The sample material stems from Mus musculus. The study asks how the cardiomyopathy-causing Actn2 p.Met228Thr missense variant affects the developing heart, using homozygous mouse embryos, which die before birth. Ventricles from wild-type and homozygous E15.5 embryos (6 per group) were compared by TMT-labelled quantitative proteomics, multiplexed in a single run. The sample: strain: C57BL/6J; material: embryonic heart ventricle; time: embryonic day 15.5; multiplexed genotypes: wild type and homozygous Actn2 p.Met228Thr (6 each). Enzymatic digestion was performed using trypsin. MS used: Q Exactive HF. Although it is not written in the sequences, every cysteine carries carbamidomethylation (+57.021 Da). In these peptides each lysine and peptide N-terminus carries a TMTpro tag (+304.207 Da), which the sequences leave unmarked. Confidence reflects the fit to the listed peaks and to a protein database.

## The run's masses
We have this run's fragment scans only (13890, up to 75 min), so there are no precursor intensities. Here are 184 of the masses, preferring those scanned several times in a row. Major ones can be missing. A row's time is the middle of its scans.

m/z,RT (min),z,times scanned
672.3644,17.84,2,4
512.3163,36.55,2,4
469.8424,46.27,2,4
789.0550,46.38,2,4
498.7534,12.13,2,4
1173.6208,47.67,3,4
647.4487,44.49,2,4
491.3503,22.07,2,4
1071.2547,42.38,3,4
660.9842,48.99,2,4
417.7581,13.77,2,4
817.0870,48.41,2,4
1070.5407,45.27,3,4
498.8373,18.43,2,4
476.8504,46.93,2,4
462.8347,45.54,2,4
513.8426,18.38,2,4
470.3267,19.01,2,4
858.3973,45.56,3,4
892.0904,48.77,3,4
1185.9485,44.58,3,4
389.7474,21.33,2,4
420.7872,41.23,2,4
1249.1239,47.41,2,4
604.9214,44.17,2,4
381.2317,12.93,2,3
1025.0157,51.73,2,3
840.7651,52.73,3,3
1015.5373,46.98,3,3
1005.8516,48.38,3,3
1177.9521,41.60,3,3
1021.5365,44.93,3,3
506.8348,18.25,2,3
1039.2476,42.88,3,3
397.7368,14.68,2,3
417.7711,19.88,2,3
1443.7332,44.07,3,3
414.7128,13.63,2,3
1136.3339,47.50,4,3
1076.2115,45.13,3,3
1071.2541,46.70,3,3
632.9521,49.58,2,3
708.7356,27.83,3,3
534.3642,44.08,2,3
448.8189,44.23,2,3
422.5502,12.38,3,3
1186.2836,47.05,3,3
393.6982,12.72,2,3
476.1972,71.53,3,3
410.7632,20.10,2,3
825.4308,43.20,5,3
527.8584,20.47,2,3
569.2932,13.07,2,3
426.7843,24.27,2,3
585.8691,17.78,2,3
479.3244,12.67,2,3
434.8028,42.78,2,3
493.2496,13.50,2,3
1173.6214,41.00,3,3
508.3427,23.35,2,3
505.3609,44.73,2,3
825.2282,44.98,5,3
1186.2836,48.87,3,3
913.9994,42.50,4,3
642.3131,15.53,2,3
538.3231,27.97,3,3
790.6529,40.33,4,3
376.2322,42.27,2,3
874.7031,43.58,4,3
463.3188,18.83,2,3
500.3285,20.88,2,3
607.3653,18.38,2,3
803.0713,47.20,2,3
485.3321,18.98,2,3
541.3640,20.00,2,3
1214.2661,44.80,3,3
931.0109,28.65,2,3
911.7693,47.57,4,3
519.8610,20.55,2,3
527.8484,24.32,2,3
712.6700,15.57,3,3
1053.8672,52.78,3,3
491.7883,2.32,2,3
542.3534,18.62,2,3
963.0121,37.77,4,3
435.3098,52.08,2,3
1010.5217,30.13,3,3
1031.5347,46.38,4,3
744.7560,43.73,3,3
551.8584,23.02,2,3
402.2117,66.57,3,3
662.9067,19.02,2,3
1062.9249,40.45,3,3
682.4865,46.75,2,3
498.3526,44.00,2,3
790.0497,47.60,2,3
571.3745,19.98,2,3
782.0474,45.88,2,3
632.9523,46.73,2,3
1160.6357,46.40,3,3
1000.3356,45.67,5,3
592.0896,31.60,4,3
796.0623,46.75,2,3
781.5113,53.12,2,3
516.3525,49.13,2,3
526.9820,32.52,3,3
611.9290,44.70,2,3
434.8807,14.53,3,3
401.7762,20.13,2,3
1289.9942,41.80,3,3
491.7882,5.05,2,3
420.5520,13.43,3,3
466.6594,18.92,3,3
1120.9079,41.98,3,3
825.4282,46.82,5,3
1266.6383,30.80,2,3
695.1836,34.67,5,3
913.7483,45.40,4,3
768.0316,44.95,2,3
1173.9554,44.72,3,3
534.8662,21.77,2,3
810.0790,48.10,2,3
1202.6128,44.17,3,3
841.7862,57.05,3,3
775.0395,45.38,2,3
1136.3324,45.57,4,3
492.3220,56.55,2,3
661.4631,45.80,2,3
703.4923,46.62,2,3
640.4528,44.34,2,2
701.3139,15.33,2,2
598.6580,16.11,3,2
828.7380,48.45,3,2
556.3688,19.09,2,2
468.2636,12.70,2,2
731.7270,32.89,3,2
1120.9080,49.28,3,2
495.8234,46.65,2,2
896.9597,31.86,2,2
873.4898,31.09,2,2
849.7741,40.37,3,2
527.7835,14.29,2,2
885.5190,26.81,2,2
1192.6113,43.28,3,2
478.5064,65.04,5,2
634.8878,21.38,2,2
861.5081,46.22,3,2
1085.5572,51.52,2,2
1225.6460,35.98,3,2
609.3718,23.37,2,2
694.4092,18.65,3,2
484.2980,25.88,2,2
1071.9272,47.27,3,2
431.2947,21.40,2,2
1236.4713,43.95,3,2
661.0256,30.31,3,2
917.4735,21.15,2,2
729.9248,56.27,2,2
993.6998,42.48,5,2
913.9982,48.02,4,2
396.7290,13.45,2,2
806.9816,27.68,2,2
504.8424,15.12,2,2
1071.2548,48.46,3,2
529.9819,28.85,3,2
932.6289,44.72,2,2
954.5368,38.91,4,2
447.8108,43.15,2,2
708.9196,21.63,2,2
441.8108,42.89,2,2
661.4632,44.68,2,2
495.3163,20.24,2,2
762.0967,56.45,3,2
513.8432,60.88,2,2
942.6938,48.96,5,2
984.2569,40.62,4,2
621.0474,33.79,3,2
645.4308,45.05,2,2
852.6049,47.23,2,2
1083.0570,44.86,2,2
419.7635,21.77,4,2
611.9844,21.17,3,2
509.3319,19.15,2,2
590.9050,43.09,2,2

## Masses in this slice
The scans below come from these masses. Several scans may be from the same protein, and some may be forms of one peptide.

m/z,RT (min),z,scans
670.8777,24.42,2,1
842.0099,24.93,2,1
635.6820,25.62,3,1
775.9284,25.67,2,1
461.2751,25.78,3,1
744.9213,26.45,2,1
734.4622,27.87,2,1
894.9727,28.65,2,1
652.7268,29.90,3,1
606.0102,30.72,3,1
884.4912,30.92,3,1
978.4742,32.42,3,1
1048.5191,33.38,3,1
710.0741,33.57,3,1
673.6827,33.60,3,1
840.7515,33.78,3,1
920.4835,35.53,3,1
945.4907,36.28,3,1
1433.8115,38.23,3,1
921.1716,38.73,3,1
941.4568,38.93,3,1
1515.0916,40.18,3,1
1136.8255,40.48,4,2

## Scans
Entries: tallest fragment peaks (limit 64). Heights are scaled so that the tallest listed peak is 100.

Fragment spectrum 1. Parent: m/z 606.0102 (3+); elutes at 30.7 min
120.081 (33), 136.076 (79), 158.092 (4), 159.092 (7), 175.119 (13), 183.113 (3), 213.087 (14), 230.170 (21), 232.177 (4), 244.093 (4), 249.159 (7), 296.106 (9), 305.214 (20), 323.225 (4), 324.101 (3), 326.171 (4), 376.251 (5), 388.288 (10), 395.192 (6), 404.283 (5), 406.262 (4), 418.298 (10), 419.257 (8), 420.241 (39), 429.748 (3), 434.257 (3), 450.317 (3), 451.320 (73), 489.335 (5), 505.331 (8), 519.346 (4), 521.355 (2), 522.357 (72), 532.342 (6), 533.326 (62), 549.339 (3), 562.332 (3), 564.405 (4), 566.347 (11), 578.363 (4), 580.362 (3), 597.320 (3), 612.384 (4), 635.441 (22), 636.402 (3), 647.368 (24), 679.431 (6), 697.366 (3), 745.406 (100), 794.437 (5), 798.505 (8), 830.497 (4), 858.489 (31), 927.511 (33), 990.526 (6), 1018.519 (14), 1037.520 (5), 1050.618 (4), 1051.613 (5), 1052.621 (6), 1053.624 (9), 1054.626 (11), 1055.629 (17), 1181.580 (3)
Proposed peptides: {"DLPDLCYLAK": "confident"}
Protein: Titin (Ttn, A2ASS6)
Ions assigned: imm. Y 136.076, internal PD 213.087, internal CY-CO 296.106, intact tag 305.214, internal CY 324.101, internal LPD 326.171, b1 420.241, y1 451.320, a2 505.331, y2 522.357, b2 533.326, y3 635.441, b4 745.406, y4 798.505, a5 830.497, b5 858.489, a6 990.526, b6 1018.519, b7 1181.580

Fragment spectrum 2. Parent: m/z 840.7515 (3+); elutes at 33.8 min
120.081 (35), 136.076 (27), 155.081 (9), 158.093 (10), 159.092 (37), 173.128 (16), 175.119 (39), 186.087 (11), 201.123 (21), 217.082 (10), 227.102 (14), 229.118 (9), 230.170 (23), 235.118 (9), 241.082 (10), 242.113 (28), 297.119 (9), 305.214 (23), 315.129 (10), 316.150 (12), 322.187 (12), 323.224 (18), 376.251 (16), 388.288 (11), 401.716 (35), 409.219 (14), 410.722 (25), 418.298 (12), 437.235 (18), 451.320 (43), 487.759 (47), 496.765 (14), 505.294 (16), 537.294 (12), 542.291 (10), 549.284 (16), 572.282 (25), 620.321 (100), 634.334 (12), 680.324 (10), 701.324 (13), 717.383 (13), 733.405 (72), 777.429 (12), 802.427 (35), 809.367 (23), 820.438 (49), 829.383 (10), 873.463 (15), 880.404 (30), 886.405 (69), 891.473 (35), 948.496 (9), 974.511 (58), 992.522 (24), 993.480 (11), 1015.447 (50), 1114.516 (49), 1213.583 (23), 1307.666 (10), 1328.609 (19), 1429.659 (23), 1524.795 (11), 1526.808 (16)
Proposed peptides: {"AEDLSATVTDVVEGQEYSFR": "confident"}
Protein: Titin (Ttn, A2ASS6)
Ions assigned: imm. F 120.081, imm. Y 136.076, y1-NH3 158.093, internal LS-CO 173.128, y1 175.119, internal GQ 186.087, internal LS 201.123, internal TD 217.082, internal DL 229.118, internal EGQ-H2O 297.119, intact tag 305.214, internal EGQ 315.129, internal DLS 316.150, y2 322.187, b1 376.251, y3 409.219, b2 505.294, y4 572.282, b3 620.321, y5 701.324, b4 733.405, b5-H2O 802.427, b5 820.438, y6 829.383, b6-H2O 873.463, y7 886.405, b6 891.473, b7-H2O 974.511, b7 992.522, y8 1015.447, y9 1114.516, y10 1213.583, b10 1307.666, y11 1328.609, y12 1429.659

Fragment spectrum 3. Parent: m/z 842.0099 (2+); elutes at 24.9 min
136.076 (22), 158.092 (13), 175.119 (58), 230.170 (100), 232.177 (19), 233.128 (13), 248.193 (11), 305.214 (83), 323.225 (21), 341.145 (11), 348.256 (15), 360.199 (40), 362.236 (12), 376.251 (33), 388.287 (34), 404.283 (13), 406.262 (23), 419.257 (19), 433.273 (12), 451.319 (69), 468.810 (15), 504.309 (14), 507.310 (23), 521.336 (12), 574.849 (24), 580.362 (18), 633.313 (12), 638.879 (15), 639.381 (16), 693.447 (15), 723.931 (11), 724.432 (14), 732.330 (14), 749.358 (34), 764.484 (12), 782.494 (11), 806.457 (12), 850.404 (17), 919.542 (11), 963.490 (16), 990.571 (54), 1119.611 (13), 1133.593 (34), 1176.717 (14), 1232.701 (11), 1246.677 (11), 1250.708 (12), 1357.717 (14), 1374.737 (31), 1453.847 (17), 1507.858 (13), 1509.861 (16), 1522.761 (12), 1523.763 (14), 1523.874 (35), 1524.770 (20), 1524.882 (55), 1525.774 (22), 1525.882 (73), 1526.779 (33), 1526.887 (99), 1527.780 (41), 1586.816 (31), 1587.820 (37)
Proposed peptides: {"TTPTTLALEK": "confident"}
Protein: Titin (Ttn, A2ASS6)
Ions assigned: intact tag 305.214, b1 406.262, y1 451.319, b2 507.310, y2 580.362, y9++ 639.381, y3 693.447, y4 764.484, b5 806.457, b6 919.542, b7 990.571, y8 1176.717, b9 1232.701

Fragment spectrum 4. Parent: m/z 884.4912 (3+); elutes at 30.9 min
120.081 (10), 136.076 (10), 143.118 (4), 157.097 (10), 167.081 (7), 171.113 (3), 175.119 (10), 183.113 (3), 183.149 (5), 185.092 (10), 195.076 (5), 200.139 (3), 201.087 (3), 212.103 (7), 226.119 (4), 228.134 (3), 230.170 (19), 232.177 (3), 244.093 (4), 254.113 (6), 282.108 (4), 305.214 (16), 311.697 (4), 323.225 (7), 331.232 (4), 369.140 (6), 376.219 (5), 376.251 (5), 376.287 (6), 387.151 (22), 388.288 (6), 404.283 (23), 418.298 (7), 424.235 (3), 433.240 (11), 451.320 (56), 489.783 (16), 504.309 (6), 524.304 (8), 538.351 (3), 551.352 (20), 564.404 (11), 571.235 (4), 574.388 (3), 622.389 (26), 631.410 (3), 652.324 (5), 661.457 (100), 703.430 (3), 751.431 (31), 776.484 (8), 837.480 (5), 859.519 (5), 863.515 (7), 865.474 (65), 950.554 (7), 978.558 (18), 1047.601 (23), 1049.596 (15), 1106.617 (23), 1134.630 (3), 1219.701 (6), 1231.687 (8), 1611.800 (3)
Proposed peptides: {"VFAENLAGLSNPSPSSDPIK": "confident"}
Protein: Titin (Ttn, A2ASS6)
Ions assigned: imm. F 120.081, internal GL-CO 143.118, internal PS-CO 157.097, internal PS-H2O 167.081, internal GL 171.113, internal PS 185.092, internal NL-CO 200.139, internal AE 201.087, internal NP 212.103, internal NL 228.134, internal EN 244.093, intact tag 305.214, y3++ 331.232, a1 376.287, internal PSSD 387.151, b1 404.283, y1 451.320, y7++ 524.304, b2 551.352, y2 564.404, internal PSPSSD 571.235, b3 622.389, y3 661.457, b4 751.431, y4 776.484, a5 837.480, y5 863.515, b5 865.474, y6 950.554, b6 978.558, y7 1047.601, b7 1049.596, b8 1106.617, y8 1134.630, b9 1219.701, y9 1231.687

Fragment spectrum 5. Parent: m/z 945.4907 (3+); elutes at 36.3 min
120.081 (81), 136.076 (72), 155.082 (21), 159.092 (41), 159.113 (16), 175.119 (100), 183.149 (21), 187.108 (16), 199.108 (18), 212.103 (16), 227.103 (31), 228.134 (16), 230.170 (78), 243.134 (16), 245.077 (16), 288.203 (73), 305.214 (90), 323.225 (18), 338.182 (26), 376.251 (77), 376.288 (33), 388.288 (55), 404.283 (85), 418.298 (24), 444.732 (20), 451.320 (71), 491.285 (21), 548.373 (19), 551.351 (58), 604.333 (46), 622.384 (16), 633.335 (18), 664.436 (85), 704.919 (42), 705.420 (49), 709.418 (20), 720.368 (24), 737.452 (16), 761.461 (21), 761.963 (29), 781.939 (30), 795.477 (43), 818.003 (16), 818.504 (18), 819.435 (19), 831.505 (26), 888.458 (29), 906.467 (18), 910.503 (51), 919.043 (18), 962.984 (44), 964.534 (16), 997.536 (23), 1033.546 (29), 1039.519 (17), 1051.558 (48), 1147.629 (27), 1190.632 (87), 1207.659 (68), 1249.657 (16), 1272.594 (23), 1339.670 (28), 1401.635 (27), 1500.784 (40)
Proposed peptides: {"APCSVSVLDTPGPPINFVFEDIR": "probable"}
Protein: Titin (Ttn, A2ASS6)
Ions assigned: imm. F 120.081, y1 175.119, y2 288.203, intact tag 305.214, b1 376.251, b3 633.335, b4 720.368, b5 819.435, b6-H2O 888.458, b6 906.467, y8 1039.519, y10 1249.657, y13 1500.784

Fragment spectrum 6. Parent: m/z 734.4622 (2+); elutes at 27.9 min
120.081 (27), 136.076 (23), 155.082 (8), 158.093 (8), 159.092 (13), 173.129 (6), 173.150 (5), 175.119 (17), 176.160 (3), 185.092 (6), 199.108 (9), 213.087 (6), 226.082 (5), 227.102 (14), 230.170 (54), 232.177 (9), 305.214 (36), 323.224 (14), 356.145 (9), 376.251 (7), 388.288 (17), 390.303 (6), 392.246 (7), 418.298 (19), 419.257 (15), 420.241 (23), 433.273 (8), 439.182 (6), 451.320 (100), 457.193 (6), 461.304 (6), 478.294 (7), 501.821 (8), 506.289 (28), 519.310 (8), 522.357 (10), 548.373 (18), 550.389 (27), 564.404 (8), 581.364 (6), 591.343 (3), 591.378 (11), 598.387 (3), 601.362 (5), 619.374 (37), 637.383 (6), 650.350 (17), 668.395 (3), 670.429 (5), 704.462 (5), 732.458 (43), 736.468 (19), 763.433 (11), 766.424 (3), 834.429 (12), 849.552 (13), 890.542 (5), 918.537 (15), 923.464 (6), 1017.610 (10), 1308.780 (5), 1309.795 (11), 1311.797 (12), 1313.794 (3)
Proposed peptides: {"NSLLWVK": "possible", "NSILWVK": "possible"}
Mass alone cannot separate the I and L versions.
Protein: Titin (Ttn, A2ASS6) (or a close relative)
Ions assigned (top candidate): imm. W 159.092, intact tag 305.214, b1 419.257, y1 451.320, a2 478.294, b2 506.289, y2 550.389, a3 591.378, b3-H2O 601.362, b3 619.374, a4 704.462, b4 732.458, y3 736.468, y4 849.552, a5 890.542, b5 918.537, b6 1017.610

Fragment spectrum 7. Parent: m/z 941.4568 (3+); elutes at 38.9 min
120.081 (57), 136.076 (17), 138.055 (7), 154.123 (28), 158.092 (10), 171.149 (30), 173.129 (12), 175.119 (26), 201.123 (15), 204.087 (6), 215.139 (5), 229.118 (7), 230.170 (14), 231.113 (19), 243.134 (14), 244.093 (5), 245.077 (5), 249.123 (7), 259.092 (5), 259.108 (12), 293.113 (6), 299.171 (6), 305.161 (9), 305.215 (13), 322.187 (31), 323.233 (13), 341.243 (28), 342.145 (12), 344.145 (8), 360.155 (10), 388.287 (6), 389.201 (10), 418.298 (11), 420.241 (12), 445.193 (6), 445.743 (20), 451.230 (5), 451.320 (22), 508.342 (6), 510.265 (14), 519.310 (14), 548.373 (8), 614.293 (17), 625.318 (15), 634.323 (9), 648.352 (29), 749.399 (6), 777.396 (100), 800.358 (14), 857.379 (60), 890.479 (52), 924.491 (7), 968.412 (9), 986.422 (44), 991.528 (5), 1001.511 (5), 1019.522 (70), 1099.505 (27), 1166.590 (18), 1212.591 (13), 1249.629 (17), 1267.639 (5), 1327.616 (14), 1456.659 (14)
Proposed peptides: {"DVEELEFTVEDLIEGGEYEFR": "confident"}
Protein: Titin (Ttn, A2ASS6)
Ions assigned: imm. F 120.081, imm. Y 136.076, y1-NH3 158.092, internal TV-CO 173.129, y1 175.119, internal TV 201.123, internal EL-CO 215.139, internal VE 229.118, internal FT-H2O 231.113, internal EL 243.134, internal EGG 244.093, internal ED 245.077, internal FT 249.123, internal EE 259.092, internal EY 293.113, y2-NH3 305.161, intact tag 305.215, y2 322.187, internal VED 344.145, b1 420.241, internal TVED 445.193, y3 451.230, b2 519.310, y4 614.293, b3 648.352, a4 749.399, b4 777.396, y6 800.358, y7 857.379, b5 890.479, y8-H2O 968.412, y8 986.422, a6 991.528, b6-H2O 1001.511, b6 1019.522, y9 1099.505, b7 1166.590, y10 1212.591, b8-H2O 1249.629, b8 1267.639, y11 1327.616, y12 1456.659

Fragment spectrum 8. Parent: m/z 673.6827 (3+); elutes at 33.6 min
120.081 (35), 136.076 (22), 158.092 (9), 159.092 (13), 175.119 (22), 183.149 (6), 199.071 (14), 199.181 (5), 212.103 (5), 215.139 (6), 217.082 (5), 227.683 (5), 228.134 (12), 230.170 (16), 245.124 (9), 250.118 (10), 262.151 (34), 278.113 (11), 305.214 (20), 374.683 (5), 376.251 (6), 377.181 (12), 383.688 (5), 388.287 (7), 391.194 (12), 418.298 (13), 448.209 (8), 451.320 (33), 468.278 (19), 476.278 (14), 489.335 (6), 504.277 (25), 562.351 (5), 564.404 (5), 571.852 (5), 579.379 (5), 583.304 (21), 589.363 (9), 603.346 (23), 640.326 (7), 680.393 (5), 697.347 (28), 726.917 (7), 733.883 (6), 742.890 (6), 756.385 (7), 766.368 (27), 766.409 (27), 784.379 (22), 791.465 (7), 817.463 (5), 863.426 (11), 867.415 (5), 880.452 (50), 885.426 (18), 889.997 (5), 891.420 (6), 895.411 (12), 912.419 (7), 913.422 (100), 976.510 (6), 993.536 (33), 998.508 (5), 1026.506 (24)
Proposed peptides: {"YDGGSEIINYVLESR": "confident"}
Protein: Titin (Ttn, A2ASS6)
Ions assigned: imm. Y 136.076, y1-NH3 158.092, y1 175.119, internal SE-H2O 199.071, internal SE 217.082, internal IN 228.134, y2-NH3 245.124, internal NY-CO 250.118, y2 262.151, internal NY 278.113, intact tag 305.214, internal NYV 377.181, y3 391.194, b1 468.278, y4 504.277, b2 583.304, y5 603.346, b3 640.326, b4 697.347, a5 756.385, b5-H2O 766.368, y6 766.409, b5 784.379, y7-NH3 863.426, y7 880.452, a6 885.426, b6-H2O 895.411, b6 913.422, y8-NH3 976.510, y8 993.536, a7 998.508, b7 1026.506

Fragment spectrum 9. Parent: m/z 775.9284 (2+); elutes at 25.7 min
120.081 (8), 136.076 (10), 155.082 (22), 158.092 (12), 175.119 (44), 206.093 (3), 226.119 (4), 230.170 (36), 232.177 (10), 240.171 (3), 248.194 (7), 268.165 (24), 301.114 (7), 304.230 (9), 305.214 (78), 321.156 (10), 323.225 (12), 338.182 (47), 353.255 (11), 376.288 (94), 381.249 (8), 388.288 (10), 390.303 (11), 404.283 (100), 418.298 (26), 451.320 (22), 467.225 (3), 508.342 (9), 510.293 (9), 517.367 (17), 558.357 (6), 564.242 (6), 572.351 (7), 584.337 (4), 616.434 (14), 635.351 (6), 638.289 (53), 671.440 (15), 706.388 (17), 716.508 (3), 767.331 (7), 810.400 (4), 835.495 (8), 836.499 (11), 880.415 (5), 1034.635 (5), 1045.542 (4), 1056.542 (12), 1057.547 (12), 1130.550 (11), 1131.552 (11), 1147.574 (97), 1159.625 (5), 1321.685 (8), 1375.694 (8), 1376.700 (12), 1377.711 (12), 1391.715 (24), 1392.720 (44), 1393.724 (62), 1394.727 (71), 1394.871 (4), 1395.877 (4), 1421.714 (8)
Proposed peptides: {"VPGLIEGNEYR": "confident"}
Protein: Titin (Ttn, A2ASS6)
Ions assigned: imm. Y 136.076, internal PG 155.082, y1-NH3 158.092, y1 175.119, internal PGL 268.165, internal EGN 301.114, intact tag 305.214, y2-NH3 321.156, y2 338.182, a1 376.288, internal PGLI 381.249, b1 404.283, y3 467.225, internal PGLIE 510.293, b3 558.357, y4-NH3 564.242, y5 638.289, b4 671.440, y6 767.331, y7 880.415, y10-NH3 1130.550, y10-NH3 13C 1131.552, y10 1147.574

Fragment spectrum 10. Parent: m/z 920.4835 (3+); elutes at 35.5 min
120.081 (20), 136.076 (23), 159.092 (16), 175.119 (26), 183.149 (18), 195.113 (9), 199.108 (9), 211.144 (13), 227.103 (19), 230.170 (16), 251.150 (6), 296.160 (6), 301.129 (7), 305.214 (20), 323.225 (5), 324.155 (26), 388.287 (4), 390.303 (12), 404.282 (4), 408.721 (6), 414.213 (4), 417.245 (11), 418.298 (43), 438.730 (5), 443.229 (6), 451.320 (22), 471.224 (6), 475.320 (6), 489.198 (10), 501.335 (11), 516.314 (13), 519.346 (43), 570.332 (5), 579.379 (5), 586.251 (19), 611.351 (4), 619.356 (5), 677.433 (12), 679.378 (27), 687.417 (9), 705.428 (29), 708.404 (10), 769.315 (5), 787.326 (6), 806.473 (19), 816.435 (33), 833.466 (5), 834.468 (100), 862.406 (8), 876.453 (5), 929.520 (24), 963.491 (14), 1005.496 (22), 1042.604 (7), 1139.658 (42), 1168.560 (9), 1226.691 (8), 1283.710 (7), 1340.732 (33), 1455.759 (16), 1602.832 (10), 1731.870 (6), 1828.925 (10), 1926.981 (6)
Proposed peptides: {"LTWEPPEFDGGSPILHYVLER": "confident"}
Protein: Titin (Ttn, A2ASS6)
Ions assigned: imm. F 120.081, imm. Y 136.076, imm. W 159.092, y1 175.119, internal PI-CO 183.149, internal PP 195.113, internal EP-CO 199.108, internal PI 211.144, internal EP 227.103, internal LH 251.150, internal HY 301.129, intact tag 305.214, internal EPP 324.155, a1 390.303, y6++ 408.721, internal LHY 414.213, y3 417.245, b1 418.298, internal PPEF 471.224, internal PEFD 489.198, b2-H2O 501.335, y4 516.314, b2 519.346, y9++ 570.332, internal PPEFD 586.251, a3 677.433, y5 679.378, b3-H2O 687.417, b3 705.428, a4 806.473, y6 816.435, b4 834.468, y7 929.520, y17++ 963.491, y8 1042.604, y9 1139.658, y10 1226.691, y11 1283.710, y12 1340.732, y13 1455.759, y14 1602.832, y15 1731.870, y16 1828.925

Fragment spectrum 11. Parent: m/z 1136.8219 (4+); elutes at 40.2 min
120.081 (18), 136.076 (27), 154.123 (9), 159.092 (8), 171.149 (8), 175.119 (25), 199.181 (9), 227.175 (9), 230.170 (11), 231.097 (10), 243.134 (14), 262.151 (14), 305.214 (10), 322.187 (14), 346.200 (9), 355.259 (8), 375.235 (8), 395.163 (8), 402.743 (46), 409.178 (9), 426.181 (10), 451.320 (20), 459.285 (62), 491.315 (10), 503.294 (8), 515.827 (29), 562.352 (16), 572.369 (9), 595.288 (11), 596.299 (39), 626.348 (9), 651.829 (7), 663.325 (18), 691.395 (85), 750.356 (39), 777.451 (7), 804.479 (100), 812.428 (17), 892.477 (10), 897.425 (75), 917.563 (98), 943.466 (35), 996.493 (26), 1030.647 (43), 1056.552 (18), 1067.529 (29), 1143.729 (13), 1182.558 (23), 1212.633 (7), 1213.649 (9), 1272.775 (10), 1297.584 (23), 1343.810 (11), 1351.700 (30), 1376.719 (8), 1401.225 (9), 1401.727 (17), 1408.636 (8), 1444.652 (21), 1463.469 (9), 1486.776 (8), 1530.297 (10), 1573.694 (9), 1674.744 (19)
Proposed peptides: {"SVAELLIIEAPTEFVEHLEDQTVTEFDDAVFSCQLSR via the M+2 peak": "confident"}
Protein: Titin (Ttn, A2ASS6)
Ions assigned: imm. F 120.081, y1 175.119, internal LL-CO 199.181, internal LL 227.175, internal TE 231.097, internal EL 243.134, y2 262.151, intact tag 305.214, y3 375.235, b2 491.315, y4 503.294, b3 562.352, y5 663.325, b4 691.395, y6 750.356, b5 804.479, y7 897.425, b6 917.563, y8 996.493, b7 1030.647, y9 1067.529, b8 1143.729, y10 1182.558, b9 1272.775, y11 1297.584, b10 1343.810, b22-NH3++ 1376.719, y12 1444.652, y13 1573.694, y14 1674.744

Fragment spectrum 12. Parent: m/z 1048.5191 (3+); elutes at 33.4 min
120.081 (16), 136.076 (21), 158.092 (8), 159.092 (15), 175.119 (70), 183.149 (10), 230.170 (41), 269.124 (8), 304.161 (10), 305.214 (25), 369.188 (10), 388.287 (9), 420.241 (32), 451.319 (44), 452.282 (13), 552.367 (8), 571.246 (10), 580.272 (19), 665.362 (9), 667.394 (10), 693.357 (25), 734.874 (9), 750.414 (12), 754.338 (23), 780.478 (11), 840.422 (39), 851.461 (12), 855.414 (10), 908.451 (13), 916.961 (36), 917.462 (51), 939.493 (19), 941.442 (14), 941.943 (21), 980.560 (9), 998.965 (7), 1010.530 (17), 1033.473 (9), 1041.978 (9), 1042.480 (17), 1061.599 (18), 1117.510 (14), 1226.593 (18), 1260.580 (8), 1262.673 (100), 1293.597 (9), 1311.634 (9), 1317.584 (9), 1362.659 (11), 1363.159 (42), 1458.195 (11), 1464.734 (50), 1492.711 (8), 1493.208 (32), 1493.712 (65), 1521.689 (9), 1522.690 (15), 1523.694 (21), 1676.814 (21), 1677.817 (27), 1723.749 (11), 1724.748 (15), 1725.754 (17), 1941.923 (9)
Proposed peptides: {"DCIFVAWDRPDSDGGSPITGYLIER": "confident"}
Protein: Titin (Ttn, A2ASS6)
Ions assigned: imm. F 120.081, imm. Y 136.076, y1-NH3 158.092, imm. W 159.092, y1 175.119, y2 304.161, intact tag 305.214, internal DRP 369.188, b1 420.241, b2 580.272, a3 665.362, b3 693.357, y6 750.414, b4 840.422, y7 851.461, y17-NH3++ 908.451, y17++ 916.961, y17++ 13C 917.462, b5 939.493, b13++ 941.442, b13++ 13C 941.943, b6 1010.530, b16-NH3++ 1033.473, b16++ 1041.978, b16++ 13C 1042.480, y9 1061.599, y12 1262.673, b8 1311.634, y24++ 1362.659, y14 1464.734, y16 1676.814, y16 13C 1677.817

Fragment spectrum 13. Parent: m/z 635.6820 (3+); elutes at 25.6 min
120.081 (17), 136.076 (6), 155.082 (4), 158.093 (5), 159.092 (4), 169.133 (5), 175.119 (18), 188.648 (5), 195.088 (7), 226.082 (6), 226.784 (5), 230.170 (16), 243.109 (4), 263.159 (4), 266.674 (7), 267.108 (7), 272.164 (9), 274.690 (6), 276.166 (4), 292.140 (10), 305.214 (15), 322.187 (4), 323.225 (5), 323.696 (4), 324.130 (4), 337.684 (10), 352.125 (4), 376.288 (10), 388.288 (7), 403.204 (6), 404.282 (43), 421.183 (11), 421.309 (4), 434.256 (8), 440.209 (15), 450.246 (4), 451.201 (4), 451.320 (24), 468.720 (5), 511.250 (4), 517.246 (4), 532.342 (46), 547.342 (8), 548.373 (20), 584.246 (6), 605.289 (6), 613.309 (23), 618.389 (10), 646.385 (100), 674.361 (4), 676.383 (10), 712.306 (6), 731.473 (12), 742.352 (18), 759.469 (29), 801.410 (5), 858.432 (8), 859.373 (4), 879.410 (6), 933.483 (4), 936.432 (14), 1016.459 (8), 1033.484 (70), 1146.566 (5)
Proposed peptides: {"VQNLLPGHEYQFR": "confident"}
Protein: Titin (Ttn, A2ASS6)
Ions assigned: imm. F 120.081, imm. Y 136.076, internal PG 155.082, y1-NH3 158.093, y1 175.119, internal GH 195.088, internal QN 243.109, internal HE 267.108, internal PGH 292.140, intact tag 305.214, y2 322.187, internal GHE 324.130, a1 376.288, b1 404.282, internal PGHE 421.183, y6++ 440.209, y3 450.246, y7++ 468.720, y8++ 517.246, b2 532.342, internal PGHEY 584.246, y4 613.309, a3 618.389, b3 646.385, internal PGHEYQ 712.306, a4 731.473, y5 742.352, b4 759.469, y6 879.410, y7 936.432, y8-NH3 1016.459, y8 1033.484, y9 1146.566

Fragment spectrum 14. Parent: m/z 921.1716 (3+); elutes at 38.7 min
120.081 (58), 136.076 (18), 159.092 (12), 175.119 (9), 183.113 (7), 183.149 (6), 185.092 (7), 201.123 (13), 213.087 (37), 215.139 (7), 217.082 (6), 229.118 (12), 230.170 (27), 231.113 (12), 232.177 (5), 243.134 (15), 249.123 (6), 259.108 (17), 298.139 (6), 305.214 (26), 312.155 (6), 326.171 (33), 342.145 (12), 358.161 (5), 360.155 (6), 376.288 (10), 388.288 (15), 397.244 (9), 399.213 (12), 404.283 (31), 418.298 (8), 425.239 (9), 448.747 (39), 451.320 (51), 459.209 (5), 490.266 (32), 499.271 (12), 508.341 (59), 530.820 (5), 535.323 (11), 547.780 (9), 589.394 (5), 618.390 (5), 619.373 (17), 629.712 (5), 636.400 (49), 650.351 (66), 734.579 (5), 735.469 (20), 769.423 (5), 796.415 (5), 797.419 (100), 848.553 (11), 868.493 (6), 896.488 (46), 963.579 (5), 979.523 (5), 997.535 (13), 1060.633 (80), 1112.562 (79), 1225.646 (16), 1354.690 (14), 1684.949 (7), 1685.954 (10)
Proposed peptides: {"VMDFVTDLEFTVPDLVQGK": "confident"}
Protein: Titin (Ttn, A2ASS6)
Ions assigned: imm. F 120.081, internal VT-H2O 183.113, internal PD-CO 185.092, internal VT 201.123, internal PD 213.087, internal LE-CO 215.139, internal TD 217.082, internal DL 229.118, internal FT-H2O 231.113, internal LE 243.134, internal FT 249.123, intact tag 305.214, internal VPD 312.155, internal PDL 326.171, internal DLE 358.161, a1 376.288, b1 404.283, internal VPDL 425.239, y1 451.320, internal TDLE 459.209, y2 508.341, y7++ 530.820, b2 535.323, y3-H2O 618.390, y3-NH3 619.373, y3 636.400, b3 650.351, y4 735.469, a4 769.423, b4 797.419, y5 848.553, a5 868.493, b5 896.488, y6 963.579, b6-H2O 979.523, b6 997.535, y7 1060.633, b7 1112.562, b8 1225.646, b9 1354.690

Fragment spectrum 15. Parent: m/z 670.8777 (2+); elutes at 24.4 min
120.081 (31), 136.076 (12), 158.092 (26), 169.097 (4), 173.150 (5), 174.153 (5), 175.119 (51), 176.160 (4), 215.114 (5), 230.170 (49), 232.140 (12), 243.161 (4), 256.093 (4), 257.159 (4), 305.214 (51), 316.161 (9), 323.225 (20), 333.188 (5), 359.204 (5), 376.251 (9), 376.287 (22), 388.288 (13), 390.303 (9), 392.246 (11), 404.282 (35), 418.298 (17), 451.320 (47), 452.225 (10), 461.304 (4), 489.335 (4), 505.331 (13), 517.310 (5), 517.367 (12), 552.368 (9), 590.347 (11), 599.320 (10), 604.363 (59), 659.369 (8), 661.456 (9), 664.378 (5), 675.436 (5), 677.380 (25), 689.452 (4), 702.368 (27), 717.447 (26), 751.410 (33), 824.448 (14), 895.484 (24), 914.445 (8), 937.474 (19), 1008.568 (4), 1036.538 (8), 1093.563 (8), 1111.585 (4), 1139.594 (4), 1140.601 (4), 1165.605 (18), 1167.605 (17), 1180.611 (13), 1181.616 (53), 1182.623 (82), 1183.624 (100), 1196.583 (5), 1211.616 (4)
Proposed peptides: {"VGESFALTGR": "confident"}
Protein: Titin (Ttn, A2ASS6)
Ions assigned: imm. F 120.081, y1-NH3 158.092, y1 175.119, y2-NH3 215.114, y2 232.140, intact tag 305.214, y3-NH3 316.161, y3 333.188, a1 376.287, b1 404.282, b2 461.304, y5 517.310, b3 590.347, b4-H2O 659.369, y6 664.378, b4 677.380, y7 751.410, b5 824.448, b6 895.484, y9 937.474, b7 1008.568

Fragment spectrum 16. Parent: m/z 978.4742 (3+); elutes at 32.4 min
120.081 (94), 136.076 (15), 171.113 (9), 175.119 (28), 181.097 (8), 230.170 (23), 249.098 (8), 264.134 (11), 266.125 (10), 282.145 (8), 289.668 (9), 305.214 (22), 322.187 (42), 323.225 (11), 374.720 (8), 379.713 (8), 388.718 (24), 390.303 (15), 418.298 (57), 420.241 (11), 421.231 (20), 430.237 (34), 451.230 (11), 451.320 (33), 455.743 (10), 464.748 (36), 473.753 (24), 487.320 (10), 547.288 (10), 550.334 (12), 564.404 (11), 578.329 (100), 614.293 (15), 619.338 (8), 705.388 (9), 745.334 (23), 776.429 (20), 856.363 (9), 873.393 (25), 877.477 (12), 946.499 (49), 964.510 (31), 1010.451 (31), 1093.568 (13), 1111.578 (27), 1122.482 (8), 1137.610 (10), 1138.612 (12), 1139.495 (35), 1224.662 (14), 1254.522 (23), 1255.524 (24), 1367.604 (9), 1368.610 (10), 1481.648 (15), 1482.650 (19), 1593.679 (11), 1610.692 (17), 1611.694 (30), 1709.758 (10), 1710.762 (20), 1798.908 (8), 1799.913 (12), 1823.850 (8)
Proposed peptides: {"LCPTTSFLVENLDEHQMYEFR": "confident"}
Protein: Titin (Ttn, A2ASS6)
Ions assigned: imm. F 120.081, imm. Y 136.076, y1 175.119, internal HQ 266.125, intact tag 305.214, y2 322.187, a1 390.303, b1 418.298, y3 451.230, a2 550.334, b2 578.329, y4 614.293, y5 745.334, b4 776.429, y6-NH3 856.363, y6 873.393, b5 877.477, b6-H2O 946.499, b6 964.510, y7 1010.451, b7-H2O 1093.568, b7 1111.578, y8 1139.495, b8 1224.662, y9 1254.522, y9 13C 1255.524, y10 1367.604, y10 13C 1368.610, y11 1481.648, y11 13C 1482.650, y12 1610.692, y12 13C 1611.694, y13 1709.758, y13 13C 1710.762

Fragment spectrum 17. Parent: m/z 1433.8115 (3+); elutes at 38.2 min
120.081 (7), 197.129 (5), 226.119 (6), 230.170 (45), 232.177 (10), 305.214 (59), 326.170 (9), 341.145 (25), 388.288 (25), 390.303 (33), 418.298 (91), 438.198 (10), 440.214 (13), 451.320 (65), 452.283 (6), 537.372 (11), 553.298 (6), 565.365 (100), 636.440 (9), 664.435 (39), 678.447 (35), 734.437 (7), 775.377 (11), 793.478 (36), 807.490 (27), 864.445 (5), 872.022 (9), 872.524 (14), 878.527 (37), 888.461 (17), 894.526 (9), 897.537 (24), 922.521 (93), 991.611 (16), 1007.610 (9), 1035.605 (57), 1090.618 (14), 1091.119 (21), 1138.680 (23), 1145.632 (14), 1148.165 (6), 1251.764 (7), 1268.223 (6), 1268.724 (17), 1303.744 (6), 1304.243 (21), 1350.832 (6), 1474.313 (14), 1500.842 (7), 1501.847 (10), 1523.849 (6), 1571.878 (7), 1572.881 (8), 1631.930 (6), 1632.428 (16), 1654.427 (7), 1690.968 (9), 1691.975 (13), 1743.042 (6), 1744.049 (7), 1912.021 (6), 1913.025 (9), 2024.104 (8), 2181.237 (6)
Proposed peptides: {"LFVEEIPVEIIRPPQ[Deamidated]DILEAPGADVIFLAELNK via the M+2 peak": "probable"}
Protein: Titin (Ttn, A2ASS6)
Ions assigned: imm. F 120.081, internal PV 197.129, internal APG 226.119, intact tag 305.214, internal PVE 326.170, internal PGAD 341.145, a1 390.303, b1 418.298, internal PGADV 440.214, y1 451.320, a2 537.372, internal PGADVI 553.298, b2 565.365, a3 636.440, b3 664.435, y3 678.447, b4 793.478, y4 807.490, b12++ 872.022, b12++ 13C 872.524, y5 878.527, a5 894.526, b5 922.521, y6 991.611, a6 1007.610, b6 1035.605, b16++ 1091.119, y7 1138.680, y8 1251.764, b19++ 1268.724, b20++ 1304.243, y9 1350.832, b24++ 1474.313, b25++ 1523.849, b26-NH3++ 1571.878, y27++ 1631.930, y27++ 13C 1632.428, y13 1690.968, y13 13C 1691.975, b12 1743.042, b12 13C 1744.049

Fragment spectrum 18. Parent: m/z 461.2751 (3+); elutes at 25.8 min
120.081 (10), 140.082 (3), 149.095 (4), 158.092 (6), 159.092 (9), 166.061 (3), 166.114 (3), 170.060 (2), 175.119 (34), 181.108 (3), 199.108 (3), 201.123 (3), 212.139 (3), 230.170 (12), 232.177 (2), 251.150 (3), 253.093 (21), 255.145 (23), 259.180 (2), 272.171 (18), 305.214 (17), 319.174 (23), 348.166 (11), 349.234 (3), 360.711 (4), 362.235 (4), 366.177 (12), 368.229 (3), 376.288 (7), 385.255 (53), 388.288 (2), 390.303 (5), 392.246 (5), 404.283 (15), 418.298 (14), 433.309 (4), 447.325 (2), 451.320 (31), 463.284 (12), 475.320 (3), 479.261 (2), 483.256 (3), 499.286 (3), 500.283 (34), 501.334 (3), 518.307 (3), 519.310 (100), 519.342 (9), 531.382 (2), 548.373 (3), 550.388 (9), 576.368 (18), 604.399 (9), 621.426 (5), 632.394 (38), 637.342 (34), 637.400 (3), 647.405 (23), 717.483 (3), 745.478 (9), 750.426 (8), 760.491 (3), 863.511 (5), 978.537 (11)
Proposed peptides: {"VDLIHDLPR": "confident"}
Protein: Titin (Ttn, A2ASS6)
Ions assigned: y1-NH3 158.092, y1 175.119, internal IH 251.150, internal HD 253.093, y2-NH3 255.145, y2 272.171, intact tag 305.214, y5++ 319.174, internal IHD 366.177, y3-NH3 368.229, a1 376.288, y3 385.255, b1 404.283, internal DLIH 479.261, y4-NH3 483.256, b6++ 499.286, y4 500.283, b2 519.310, a3 604.399, b3 632.394, y5 637.342, a4 717.483, b4 745.478, y6 750.426, y7 863.511, y8 978.537

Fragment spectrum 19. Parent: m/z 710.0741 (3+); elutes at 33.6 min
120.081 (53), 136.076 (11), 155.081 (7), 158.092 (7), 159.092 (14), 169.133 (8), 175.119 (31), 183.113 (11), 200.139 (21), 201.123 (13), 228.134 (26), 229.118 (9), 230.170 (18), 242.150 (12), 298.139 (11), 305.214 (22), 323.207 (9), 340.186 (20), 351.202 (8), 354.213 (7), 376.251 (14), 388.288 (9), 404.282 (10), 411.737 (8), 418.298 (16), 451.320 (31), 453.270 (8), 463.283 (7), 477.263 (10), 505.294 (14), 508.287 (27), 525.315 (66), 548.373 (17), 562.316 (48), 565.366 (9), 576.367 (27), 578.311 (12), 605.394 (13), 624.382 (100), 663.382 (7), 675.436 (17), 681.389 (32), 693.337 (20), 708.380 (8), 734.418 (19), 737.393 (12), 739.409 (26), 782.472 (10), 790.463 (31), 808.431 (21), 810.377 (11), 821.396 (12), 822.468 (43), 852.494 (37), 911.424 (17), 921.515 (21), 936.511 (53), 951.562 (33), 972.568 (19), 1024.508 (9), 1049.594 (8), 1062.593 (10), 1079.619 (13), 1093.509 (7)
Proposed peptides: {"AEGFINLQVIDVPGPVR": "confident"}
Protein: Titin (Ttn, A2ASS6)
Ions assigned: imm. F 120.081, internal PG 155.081, y1-NH3 158.092, y1 175.119, internal IN-CO 200.139, internal ID-CO 201.123, internal IN 228.134, internal ID 229.118, internal LQ 242.150, intact tag 305.214, internal VPGP 351.202, y3-NH3 354.213, b1 376.251, b2 505.294, y5-NH3 508.287, y5 525.315, b3 562.316, y6 624.382, y7 739.409, b5 822.468, y8 852.494, b6 936.511, y9 951.562, b7 1049.594, y10-NH3 1062.593, y10 1079.619

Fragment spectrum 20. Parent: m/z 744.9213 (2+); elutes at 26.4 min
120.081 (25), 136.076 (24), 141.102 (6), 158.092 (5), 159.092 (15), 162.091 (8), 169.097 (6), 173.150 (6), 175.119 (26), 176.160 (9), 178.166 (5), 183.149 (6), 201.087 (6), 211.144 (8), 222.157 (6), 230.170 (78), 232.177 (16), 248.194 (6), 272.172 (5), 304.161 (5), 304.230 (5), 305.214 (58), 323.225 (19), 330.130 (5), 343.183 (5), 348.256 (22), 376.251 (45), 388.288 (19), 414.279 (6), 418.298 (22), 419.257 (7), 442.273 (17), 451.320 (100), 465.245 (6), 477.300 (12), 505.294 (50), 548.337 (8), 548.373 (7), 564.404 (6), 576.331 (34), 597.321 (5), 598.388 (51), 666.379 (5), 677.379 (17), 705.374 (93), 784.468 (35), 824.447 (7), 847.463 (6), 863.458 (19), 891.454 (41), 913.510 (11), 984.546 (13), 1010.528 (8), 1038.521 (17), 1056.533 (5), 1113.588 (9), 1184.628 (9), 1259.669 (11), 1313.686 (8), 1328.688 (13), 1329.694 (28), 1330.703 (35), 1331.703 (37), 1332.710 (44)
Proposed peptides: {"AEAEWFK": "confident"}
Protein: Titin (Ttn, A2ASS6)
Ions assigned: imm. F 120.081, imm. W 159.092, internal EA 201.087, intact tag 305.214, internal EAE 330.130, a1 348.256, b1 376.251, y1 451.320, a2 477.300, b2 505.294, a3 548.337, b3 576.331, y2 598.388, a4 677.379, b4 705.374, y3 784.468, a5 863.458, b5 891.454, y4 913.510, y5 984.546, a6 1010.528, b6 1038.521, y6 1113.588

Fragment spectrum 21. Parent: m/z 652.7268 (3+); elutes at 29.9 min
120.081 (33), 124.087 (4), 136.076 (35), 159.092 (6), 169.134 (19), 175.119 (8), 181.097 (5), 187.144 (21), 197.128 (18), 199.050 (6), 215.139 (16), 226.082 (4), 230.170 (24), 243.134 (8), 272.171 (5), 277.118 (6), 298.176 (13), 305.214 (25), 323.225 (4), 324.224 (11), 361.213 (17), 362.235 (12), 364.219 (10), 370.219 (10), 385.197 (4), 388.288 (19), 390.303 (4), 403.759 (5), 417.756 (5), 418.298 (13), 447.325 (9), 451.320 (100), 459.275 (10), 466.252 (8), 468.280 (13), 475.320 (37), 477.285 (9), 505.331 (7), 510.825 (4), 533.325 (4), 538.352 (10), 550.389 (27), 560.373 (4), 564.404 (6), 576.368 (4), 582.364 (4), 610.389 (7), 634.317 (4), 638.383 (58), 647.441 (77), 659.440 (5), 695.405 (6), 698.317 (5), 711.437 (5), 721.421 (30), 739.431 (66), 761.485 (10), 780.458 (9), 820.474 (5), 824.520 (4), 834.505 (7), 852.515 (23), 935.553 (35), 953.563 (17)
Proposed peptides: {"GIYTLTLENPVK": "confident"}
Protein: Titin (Ttn, A2ASS6)
Ions assigned: imm. Y 136.076, internal PV-CO 169.134, internal TL-CO 187.144, internal PV 197.128, internal TL 215.139, internal LE 243.134, intact tag 305.214, y3++ 324.224, b1 362.235, a2 447.325, y1 451.320, b2 475.320, y2 550.389, a3 610.389, b3 638.383, y3 647.441, a4 711.437, b4-H2O 721.421, b4 739.431, y4 761.485, a5 824.520, b5-H2O 834.505, b5 852.515, b6-H2O 935.553, b6 953.563

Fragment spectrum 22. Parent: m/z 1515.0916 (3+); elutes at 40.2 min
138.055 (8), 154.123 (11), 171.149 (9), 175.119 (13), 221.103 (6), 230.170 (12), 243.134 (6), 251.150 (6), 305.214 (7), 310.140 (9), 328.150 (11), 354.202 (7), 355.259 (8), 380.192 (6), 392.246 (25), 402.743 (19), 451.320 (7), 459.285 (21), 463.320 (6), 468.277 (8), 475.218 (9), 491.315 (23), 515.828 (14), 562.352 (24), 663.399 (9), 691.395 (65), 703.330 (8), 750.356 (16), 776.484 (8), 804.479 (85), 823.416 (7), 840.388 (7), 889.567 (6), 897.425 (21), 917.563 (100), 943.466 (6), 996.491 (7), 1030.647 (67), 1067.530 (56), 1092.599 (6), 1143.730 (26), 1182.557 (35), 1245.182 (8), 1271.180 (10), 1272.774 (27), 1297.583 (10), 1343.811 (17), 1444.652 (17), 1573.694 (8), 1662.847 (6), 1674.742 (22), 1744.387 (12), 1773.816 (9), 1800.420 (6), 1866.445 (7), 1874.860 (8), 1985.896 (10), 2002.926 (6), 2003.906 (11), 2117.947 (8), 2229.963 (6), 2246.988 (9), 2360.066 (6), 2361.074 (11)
Proposed peptides: {"SVAELLIIEAPTEFVEHLEDQTVTEFDDAVFSCQLSR via the M+1 peak": "confident"}
Protein: Titin (Ttn, A2ASS6)
Ions assigned: y1 175.119, internal EL 243.134, internal HL 251.150, intact tag 305.214, internal PTE-H2O 310.140, internal PTE 328.150, internal EHL 380.192, b1 392.246, a2 463.320, internal PTEF 475.218, b2 491.315, b3 562.352, a4 663.399, b4 691.395, internal PTEFVE 703.330, y6 750.356, a5 776.484, b5 804.479, a6 889.567, y7 897.425, b6 917.563, y8 996.491, b7 1030.647, y9 1067.530, b8 1143.730, y10 1182.557, b9 1272.774, y11 1297.583, b10 1343.811, y12 1444.652, y13 1573.694, y14 1674.742, y15 1773.816, y16 1874.860, y17-NH3 1985.896, y17 2002.926, y18 2117.947, y19-NH3 2229.963, y19 2246.988, y20 2360.066, y20 13C 2361.074

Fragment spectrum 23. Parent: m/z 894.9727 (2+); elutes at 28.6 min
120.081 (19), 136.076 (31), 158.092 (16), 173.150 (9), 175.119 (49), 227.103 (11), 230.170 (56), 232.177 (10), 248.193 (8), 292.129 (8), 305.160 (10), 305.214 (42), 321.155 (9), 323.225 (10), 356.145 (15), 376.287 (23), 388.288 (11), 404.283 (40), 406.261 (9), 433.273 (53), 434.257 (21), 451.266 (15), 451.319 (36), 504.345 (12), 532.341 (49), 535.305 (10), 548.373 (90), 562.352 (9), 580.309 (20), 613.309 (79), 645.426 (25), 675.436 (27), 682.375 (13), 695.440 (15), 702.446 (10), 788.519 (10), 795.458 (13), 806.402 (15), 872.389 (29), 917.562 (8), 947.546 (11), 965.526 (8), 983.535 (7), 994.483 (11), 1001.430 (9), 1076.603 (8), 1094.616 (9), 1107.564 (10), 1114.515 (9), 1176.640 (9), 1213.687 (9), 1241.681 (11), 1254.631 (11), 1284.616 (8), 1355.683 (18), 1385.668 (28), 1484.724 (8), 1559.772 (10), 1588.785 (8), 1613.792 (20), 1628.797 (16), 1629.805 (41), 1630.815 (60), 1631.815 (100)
Proposed peptides: {"VTGLIEGSDYQFR": "confident"}
Protein: Titin (Ttn, A2ASS6)
Ions assigned: imm. F 120.081, imm. Y 136.076, y1-NH3 158.092, y1 175.119, y2-NH3 305.160, intact tag 305.214, a1 376.287, b1 404.283, b3 562.352, y4 613.309, b4 675.436, b5 788.519, y7 872.389, b6 917.562, y8 1001.430, y9 1114.515, b9 1176.640, y11 1284.616, y12 1385.668

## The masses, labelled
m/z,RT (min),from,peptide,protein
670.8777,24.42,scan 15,VGESFALTGR,Ttn
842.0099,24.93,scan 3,TTPTTLALEK,Ttn
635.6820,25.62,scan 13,VQNLLPGHEYQFR,Ttn
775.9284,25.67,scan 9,VPGLIEGNEYR,Ttn
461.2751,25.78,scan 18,VDLIHDLPR,Ttn
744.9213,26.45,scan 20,AEAEWFK,Ttn
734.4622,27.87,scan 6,NSLLWVK (I or L uncertain),Ttn (or a close relative)
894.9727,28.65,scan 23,VTGLIEGSDYQFR,Ttn
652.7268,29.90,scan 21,GIYTLTLENPVK,Ttn
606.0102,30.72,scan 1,DLPDLCYLAK,Ttn
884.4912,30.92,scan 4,VFAENLAGLSNPSPSSDPIK,Ttn
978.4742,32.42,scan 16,LCPTTSFLVENLDEHQMYEFR,Ttn
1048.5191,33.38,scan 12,DCIFVAWDRPDSDGGSPITGYLIER,Ttn
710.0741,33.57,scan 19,AEGFINLQVIDVPGPVR,Ttn
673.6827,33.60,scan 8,YDGGSEIINYVLESR,Ttn
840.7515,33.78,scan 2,AEDLSATVTDVVEGQEYSFR,Ttn
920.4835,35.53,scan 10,LTWEPPEFDGGSPILHYVLER,Ttn
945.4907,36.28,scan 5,APCSVSVLDTPGPPINFVFEDIR,Ttn
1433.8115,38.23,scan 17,LFVEEIPVEIIRPPQ[Deamidated]DILEAPGADVIFLAELNK via the M+2 peak,Ttn
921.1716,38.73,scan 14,VMDFVTDLEFTVPDLVQGK,Ttn
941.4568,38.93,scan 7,DVEELEFTVEDLIEGGEYEFR,Ttn
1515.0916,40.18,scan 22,SVAELLIIEAPTEFVEHLEDQTVTEFDDAVFSCQLSR via the M+1 peak,Ttn
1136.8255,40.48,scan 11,SVAELLIIEAPTEFVEHLEDQTVTEFDDAVFSCQLSR via the M+2 peak,Ttn

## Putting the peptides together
- Scans 1, 2, 3, 4, 5, 6, 7, 8, 9, 10, 11, 12, 13, 14, 15, 16, 17, 18, 19, 20, 21, 22 and 23: 22 peptides of Titin (Ttn, A2ASS6). These scans cover residues 14601-14637, 14694-14726, 14818-14824, 14867-14883, 15034-15053, 15252-15263, 15326-15344, 16287-16307, 16581-16603, 17137-17157, 17859-17879, 18171-18183, 18531-18545, 18621-18630, 18658-18667, 19566-19585, 19655-19665, 19744-19752, 20246-20258, 20895-20919, 20923-20929 and 21775-21784 of its 35213 residues. 1 of the peptides could also come from a close relative.